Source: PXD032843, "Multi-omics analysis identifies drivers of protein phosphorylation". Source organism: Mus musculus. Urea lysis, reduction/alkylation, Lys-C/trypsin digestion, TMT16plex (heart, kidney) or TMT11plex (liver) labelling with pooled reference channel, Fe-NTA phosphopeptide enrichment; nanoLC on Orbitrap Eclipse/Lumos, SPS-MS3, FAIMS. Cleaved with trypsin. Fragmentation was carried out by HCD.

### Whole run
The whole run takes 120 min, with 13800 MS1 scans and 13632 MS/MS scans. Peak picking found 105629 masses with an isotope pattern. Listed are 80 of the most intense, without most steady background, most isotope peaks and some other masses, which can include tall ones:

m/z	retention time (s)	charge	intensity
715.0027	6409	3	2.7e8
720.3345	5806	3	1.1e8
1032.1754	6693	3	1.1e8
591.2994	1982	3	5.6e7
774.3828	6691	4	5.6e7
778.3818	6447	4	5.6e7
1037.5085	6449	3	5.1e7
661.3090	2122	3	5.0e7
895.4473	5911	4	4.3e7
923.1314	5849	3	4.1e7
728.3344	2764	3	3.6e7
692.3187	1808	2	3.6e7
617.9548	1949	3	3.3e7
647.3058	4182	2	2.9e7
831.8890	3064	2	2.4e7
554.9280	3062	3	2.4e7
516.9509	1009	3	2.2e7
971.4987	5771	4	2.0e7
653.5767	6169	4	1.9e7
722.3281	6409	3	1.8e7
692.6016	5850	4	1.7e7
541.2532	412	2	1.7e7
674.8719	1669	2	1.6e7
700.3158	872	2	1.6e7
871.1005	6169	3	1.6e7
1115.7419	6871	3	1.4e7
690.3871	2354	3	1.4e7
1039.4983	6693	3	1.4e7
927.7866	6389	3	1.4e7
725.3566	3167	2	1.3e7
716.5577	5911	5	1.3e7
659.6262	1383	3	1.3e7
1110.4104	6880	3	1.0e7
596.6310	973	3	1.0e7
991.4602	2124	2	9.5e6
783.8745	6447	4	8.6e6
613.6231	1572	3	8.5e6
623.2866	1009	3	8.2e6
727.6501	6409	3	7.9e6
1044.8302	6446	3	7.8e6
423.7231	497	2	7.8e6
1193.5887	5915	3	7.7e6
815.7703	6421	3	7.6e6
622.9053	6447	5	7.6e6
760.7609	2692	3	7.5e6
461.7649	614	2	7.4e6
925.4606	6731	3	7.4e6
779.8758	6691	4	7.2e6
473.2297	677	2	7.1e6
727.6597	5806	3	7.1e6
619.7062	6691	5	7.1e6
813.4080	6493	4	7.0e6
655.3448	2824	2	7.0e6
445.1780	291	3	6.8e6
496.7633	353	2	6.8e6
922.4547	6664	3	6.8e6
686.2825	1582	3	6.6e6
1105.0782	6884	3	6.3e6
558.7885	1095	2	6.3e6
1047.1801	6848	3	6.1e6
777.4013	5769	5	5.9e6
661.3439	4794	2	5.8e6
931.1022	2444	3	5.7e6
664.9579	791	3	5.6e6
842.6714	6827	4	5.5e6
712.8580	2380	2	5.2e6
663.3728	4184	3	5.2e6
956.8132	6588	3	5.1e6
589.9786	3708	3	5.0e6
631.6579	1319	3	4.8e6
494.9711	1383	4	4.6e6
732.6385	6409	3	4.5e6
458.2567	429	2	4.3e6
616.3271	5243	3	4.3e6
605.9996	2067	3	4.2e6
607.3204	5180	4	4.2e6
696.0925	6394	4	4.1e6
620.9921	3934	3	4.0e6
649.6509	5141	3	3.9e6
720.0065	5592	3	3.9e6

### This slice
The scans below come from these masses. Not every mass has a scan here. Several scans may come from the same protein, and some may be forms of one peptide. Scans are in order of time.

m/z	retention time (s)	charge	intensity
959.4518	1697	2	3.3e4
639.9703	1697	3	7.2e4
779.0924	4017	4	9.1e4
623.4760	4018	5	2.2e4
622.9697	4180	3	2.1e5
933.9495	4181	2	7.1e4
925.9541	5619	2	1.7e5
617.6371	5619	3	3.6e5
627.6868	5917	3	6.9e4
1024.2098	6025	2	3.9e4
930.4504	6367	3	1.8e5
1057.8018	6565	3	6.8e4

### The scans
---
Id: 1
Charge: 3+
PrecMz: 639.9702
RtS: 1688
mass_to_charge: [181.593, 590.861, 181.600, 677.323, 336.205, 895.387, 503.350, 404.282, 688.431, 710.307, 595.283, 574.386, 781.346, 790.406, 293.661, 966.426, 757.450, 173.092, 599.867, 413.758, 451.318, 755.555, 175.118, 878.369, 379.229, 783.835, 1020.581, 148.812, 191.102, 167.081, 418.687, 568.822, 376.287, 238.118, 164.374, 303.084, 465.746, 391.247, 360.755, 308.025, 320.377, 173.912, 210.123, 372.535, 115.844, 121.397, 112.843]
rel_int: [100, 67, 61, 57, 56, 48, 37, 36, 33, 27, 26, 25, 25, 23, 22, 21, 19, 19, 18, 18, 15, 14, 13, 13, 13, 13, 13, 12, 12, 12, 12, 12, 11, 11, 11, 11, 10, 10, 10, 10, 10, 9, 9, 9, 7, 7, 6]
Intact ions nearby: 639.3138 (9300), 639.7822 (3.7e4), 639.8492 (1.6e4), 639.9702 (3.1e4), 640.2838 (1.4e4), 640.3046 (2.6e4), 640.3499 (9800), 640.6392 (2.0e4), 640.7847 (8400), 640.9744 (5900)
Assignments: 175.118 y1+, 376.287 a1+, 404.282 b1+, 503.350 b2+, 574.386 b3+, 595.283 y4+, 688.431 b4+, 710.307 y5+, 757.450 b5-H3PO4+, 781.346 y6+, 878.369 y7-NH3+, 895.387 y7+, 966.426 y8+
Rank 1: (+304.21)-VVANS(+79.97)PANADYQER
Confidence: firm
Source protein: Isoform 2 of LIM domain-binding protein 3 (Ldb3, Q9JKS4-2) (or a close relative)

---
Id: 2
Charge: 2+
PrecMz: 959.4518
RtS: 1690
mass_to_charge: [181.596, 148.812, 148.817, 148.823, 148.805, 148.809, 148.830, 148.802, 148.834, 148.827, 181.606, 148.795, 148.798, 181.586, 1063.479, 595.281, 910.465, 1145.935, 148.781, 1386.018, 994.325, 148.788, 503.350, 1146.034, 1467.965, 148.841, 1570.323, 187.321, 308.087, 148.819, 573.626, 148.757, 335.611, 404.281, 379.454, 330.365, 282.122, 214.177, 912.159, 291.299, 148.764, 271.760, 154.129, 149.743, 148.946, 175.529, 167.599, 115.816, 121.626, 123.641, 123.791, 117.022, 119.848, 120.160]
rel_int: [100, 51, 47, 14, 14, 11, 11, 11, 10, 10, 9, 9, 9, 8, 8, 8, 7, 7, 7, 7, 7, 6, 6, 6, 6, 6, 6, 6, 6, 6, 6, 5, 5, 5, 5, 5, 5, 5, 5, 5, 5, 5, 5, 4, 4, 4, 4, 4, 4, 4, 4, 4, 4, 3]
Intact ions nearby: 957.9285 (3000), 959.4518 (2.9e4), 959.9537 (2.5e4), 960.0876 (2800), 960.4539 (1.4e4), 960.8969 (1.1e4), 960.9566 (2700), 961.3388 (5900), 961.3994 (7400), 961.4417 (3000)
The same neutral mass as scan 1, in a different charge state and at about the same time. Recurring here: that scan's b1+, b2+ and y4+.
Assignments: 404.281 b1+, 503.350 b2+, 595.281 y4+, 910.465 p-H3PO4++, 1063.479 y9+
Rank 1: (+304.21)-VVANS(+79.97)PANADYQER
Confidence: good
Source protein: Isoform 2 of LIM domain-binding protein 3 (Ldb3, Q9JKS4-2) (or a close relative)

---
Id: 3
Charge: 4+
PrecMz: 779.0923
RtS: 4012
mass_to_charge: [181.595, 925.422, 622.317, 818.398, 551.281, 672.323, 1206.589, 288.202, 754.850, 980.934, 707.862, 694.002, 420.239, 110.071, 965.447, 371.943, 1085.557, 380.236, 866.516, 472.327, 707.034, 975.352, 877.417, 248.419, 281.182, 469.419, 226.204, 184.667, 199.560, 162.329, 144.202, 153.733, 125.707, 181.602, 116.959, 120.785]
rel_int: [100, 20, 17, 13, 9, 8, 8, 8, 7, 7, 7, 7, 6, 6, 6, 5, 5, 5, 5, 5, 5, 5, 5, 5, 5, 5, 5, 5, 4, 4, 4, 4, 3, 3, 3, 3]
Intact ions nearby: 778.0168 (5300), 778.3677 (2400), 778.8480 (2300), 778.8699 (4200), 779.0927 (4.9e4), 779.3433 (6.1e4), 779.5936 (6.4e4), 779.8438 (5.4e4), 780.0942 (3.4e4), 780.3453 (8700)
Assignments: 110.071 imm. H, 288.202 y2+, 420.239 b1+, 551.281 b2+, 622.317 b3+, 818.398 y7+, 925.422 b6+
Rank 1: (+304.21)-DMATSDIQMFHHC(+57.02)S(+79.97)IHGNTEELR
Confidence: good
Source protein: Alpha-sarcoglycan (Sgca, P82350)

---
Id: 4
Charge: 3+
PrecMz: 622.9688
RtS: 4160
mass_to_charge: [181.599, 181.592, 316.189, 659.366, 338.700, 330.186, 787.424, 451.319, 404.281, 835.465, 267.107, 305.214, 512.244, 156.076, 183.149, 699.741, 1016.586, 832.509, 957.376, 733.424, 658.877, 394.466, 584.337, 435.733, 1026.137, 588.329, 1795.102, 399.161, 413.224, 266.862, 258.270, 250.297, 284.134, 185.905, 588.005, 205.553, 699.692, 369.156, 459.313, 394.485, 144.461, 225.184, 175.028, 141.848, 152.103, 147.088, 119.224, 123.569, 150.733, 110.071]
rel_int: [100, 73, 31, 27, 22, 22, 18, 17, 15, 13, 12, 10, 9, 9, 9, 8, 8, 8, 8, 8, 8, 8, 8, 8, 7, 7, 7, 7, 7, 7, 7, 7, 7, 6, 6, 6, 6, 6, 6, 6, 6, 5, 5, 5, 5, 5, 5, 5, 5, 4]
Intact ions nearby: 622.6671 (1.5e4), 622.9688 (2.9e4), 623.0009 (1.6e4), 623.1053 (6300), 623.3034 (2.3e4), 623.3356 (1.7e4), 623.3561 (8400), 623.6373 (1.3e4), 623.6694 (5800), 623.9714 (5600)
Assignments: 110.071 imm. H, 156.076 y1+, 267.107 y2-NH3+, 284.134 y2+, 305.214 tag ion, 399.161 y3+, 404.281 b1+, 512.244 y4+, 588.329 b3-H3PO4+, 659.366 b4-H3PO4+, 787.424 b5-H3PO4+, 835.465 y7+
Rank 1: (+304.21)-VDS(+79.97)AQM(+15.99)PLILDQH
Confidence: firm
Source protein: Alpha-sarcoglycan (Sgca, P82350)

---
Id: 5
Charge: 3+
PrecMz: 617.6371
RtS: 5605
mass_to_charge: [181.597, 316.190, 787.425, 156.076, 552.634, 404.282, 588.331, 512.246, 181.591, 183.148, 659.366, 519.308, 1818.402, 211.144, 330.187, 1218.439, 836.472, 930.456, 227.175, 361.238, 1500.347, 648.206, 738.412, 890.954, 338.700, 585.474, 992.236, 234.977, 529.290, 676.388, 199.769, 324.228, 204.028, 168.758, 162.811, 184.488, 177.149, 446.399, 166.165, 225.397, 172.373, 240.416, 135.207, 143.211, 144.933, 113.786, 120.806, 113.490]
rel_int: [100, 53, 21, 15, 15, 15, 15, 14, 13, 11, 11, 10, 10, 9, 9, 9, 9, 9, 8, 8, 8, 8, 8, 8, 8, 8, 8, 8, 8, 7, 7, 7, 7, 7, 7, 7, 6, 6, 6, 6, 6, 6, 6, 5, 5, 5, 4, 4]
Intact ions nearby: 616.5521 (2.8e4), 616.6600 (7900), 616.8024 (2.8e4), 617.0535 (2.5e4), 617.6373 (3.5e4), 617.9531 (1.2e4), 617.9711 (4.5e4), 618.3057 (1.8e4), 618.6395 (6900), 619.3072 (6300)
Relative to scan 4, this peptide measures about 16.00 Da lighter. Recurring here: scan 4's b1+, y1+ and y4+.
Assignments: 156.076 y1+, 404.282 b1+, 512.246 y4+, 519.308 b2+, 588.331 b3-H3PO4+, 659.366 b4-H3PO4+, 738.412 y6+, 787.425 b5-H3PO4+
Rank 1: (+304.21)-VDS(+79.97)AQMPLILDQH
Confidence: firm
Source protein: Alpha-sarcoglycan (Sgca, P82350)

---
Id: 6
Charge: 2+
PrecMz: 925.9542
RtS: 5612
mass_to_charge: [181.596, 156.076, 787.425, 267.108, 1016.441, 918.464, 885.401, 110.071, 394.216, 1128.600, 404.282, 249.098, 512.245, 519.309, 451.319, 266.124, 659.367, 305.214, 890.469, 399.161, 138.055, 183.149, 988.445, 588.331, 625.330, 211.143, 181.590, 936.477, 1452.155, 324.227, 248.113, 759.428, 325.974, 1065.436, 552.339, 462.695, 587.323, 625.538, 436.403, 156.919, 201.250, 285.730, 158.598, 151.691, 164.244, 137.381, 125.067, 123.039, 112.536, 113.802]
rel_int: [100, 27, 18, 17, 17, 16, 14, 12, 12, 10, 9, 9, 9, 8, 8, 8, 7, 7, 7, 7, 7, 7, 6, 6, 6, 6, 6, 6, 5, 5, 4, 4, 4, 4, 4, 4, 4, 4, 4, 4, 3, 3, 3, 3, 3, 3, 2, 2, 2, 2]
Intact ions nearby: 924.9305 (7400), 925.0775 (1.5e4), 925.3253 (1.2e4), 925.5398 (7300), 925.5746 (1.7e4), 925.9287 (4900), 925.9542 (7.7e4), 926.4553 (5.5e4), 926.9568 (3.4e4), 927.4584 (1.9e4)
Same neutral mass as scan 5, in a different charge state and at about the same time. Shared peaks include scan 5's b1+, b2+, y1+ and y4+.
Assignments: 110.071 imm. H, 156.076 y1+, 183.149 internal PL-CO, 211.143 internal PL, 266.124 y2-H2O+, 267.108 y2-NH3+, 305.214 tag ion, 324.227 internal PLI, 399.161 y3+, 404.282 b1+, 512.245 y4+, 519.309 b2+, 552.339 internal PLILD, 588.331 b3-H3PO4+, 625.330 y5+, 659.367 b4-H3PO4+, 787.425 b5-H3PO4+, 885.401 b5+, 918.464 b6-H3PO4+, 988.445 a6+, 1016.441 b6+, 1128.600 b8-H3PO4+
Rank 1: (+304.21)-VDS(+79.97)AQMPLILDQH
Confidence: firm
Source protein: Alpha-sarcoglycan (Sgca, P82350)

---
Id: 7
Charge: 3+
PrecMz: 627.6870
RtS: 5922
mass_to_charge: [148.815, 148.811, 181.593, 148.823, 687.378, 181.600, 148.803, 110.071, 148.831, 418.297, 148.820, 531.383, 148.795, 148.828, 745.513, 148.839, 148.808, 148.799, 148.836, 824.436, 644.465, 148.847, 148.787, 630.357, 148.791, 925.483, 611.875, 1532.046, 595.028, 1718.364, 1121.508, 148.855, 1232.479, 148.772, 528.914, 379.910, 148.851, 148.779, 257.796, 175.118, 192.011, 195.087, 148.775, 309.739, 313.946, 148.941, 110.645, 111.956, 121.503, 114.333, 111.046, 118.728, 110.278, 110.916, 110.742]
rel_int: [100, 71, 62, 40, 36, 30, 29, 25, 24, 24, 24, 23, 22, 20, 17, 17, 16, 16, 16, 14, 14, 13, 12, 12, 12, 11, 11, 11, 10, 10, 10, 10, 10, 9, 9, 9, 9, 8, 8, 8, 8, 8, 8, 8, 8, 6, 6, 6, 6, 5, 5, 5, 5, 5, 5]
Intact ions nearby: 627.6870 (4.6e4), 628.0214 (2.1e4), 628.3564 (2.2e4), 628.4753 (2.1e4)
Assignments: 110.071 imm. H, 175.118 y1+, 418.297 b1+, 531.383 b2+, 595.028 p-H3PO4+++, 611.875 b9-H3PO4++, 630.357 y6-H3PO4+, 644.465 b3+, 687.378 y7-H3PO4+, 745.513 b4+, 824.436 y8-H3PO4+, 925.483 y9-H3PO4+
Rank 1: (+304.21)-LILTLTHGS(+79.97)VVSTR
Confidence: good
Could also be: (+304.21)-LILTLTHGSVVS(+79.97)TR [speculative]
Source protein: Fatty acid-binding protein, heart (Fabp3, P11404)

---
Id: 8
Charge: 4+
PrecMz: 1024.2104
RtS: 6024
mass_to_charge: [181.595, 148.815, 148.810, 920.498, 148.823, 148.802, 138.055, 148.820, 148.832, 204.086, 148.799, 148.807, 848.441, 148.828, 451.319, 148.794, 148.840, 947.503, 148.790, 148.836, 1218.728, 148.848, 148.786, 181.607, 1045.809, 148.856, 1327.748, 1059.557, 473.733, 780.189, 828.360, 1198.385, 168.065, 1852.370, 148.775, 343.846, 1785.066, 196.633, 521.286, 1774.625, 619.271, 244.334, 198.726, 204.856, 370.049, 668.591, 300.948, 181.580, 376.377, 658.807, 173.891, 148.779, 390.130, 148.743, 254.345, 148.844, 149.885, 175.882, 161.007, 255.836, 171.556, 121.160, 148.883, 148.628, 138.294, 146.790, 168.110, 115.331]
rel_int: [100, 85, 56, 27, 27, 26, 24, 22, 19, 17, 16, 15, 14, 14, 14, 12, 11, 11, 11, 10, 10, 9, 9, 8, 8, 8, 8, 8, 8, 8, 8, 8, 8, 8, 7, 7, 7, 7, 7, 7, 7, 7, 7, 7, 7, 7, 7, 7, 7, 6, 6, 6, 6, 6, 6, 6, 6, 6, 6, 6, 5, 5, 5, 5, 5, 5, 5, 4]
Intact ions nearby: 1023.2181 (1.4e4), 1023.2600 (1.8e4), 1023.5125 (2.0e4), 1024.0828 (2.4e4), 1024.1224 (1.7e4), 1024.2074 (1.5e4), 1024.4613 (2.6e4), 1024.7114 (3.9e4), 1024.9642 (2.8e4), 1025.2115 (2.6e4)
Assignments: 451.319 y1+, 521.286 b2+, 848.441 b5+, 920.498 y5+, 947.503 b6+
Rank 1: (+304.21)-DTVNNVDT(+79.97)SSSDFTM(+15.99)LQEMEEASLEPENEK(+304.21)
Confidence: speculative
Could also be: (+304.21)-DTVNNVDTS(+79.97)SSDFTM(+15.99)LQEMEEASLEPENEK(+304.21) [speculative]; (+304.21)-DTVNNVDT(+79.97)SSSDFTMLQEM(+15.99)EEASLEPENEK(+304.21) [speculative]; (+304.21)-DTVNNVDTSS(+79.97)SDFTM(+15.99)LQEMEEASLEPENEK(+304.21) [speculative]
Source protein: Scaffold attachment factor B1 (Safb, D3YXK2), if the peptide is right

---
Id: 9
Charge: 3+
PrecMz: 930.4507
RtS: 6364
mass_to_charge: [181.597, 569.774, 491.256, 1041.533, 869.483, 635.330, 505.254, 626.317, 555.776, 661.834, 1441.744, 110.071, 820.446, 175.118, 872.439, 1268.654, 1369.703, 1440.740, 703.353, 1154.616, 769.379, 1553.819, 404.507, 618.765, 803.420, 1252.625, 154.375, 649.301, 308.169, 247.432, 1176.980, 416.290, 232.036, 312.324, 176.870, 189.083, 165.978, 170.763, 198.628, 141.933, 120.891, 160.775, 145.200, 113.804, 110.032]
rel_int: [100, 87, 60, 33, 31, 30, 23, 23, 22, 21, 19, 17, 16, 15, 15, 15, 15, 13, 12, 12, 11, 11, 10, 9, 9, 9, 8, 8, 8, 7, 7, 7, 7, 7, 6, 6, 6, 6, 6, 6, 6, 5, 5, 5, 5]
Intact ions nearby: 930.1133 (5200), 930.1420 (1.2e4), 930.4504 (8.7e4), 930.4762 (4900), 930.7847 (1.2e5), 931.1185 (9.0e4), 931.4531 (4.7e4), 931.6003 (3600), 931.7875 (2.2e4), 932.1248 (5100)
Assignments: 110.071 imm. H, 175.118 y1+, 505.254 b7-H3PO4++, 569.774 b8-H3PO4++, 618.765 b8++, 626.317 b9-H3PO4++, 635.330 b3+, 661.834 b10-H3PO4++, 769.379 b12-H3PO4++, 803.420 b5+, 869.483 y7+, 872.439 b6-H3PO4+, 1041.533 y9+, 1154.616 y10+, 1268.654 y11+, 1369.703 y12+, 1440.740 y13+, 1441.744 y13+ isotope, 1553.819 y14+
Rank 1: (+304.21)-DQSPAS(+79.97)HEIATNLGDFAISLYR
Confidence: firm
Source protein: Alpha-1-antitrypsin 1-1 (Serpina1a, P07758) (or a close relative)

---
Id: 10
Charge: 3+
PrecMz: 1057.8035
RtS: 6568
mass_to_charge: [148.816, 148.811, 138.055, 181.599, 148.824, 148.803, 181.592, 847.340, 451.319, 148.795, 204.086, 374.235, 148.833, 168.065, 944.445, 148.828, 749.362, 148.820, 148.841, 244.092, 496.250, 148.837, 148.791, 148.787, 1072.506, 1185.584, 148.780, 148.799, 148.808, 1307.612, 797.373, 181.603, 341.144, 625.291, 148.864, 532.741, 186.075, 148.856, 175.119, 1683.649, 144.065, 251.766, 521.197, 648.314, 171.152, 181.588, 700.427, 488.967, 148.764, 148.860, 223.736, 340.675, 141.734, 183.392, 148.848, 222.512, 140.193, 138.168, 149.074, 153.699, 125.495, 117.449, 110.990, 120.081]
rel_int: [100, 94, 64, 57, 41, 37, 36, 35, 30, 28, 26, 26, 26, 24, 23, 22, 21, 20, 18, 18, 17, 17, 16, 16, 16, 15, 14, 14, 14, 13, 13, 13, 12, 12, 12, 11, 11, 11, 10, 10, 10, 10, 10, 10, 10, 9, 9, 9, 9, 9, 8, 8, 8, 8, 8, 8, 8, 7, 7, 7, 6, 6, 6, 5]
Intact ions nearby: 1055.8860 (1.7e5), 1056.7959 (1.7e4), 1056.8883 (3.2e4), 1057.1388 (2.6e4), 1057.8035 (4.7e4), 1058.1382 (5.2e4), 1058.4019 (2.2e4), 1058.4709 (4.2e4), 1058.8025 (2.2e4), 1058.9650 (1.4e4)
Assignments: 120.081 imm. F, 175.119 y1+, 496.250 y4+, 625.291 y5+, 749.362 b4-H3PO4+, 797.373 y7+, 847.340 b4+, 944.445 y8+, 1072.506 y9+, 1185.584 y10+
Rank 1: (+304.21)-S(+79.97)PMM(+15.99)PENAENEGDALLQFTAEFSSR
Confidence: tentative
Could also be: (+304.21)-S(+79.97)PM(+15.99)MPENAENEGDALLQFTAEFSSR [tentative]
Source protein: FAS-associated factor 1 (Faf1, P54731)

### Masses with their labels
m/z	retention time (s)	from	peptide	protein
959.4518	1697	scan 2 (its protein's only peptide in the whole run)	(+304.21)-VVANS(+79.97)PANADYQER	Ldb3 (or a close relative) (rests on one peptide)
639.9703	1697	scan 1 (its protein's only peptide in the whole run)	(+304.21)-VVANS(+79.97)PANADYQER	Ldb3 (or a close relative) (rests on one peptide)
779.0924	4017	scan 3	(+304.21)-DMATSDIQMFHHC(+57.02)S(+79.97)IHGNTEELR	Sgca
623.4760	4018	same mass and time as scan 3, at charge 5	(+304.21)-DMATSDIQMFHHC(+57.02)S(+79.97)IHGNTEELR	Sgca
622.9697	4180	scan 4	(+304.21)-VDS(+79.97)AQM(+15.99)PLILDQH	Sgca
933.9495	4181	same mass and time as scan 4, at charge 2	(+304.21)-VDS(+79.97)AQM(+15.99)PLILDQH	Sgca
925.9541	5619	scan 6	(+304.21)-VDS(+79.97)AQMPLILDQH	Sgca
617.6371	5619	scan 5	(+304.21)-VDS(+79.97)AQMPLILDQH	Sgca
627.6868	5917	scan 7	(+304.21)-LILTLTHGS(+79.97)VVSTR (site uncertain)	Fabp3
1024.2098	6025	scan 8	(+304.21)-DTVNNVDT(+79.97)SSSDFTM(+15.99)LQEMEEASLEPENEK(+304.21) (only a guess)	Safb, if the peptide is right
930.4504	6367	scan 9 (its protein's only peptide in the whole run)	(+304.21)-DQSPAS(+79.97)HEIATNLGDFAISLYR	Serpina1a (or a close relative) (rests on one peptide)
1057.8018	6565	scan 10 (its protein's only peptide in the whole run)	(+304.21)-S(+79.97)PMM(+15.99)PENAENEGDALLQFTAEFSSR (site uncertain)	Faf1 (rests on one peptide)

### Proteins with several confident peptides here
- Scans 3, 4, 5 and 6: 2 peptides of Alpha-sarcoglycan (Sgca, P82350). These scans cover residues 323-345 and 375-387 of its 387 residues.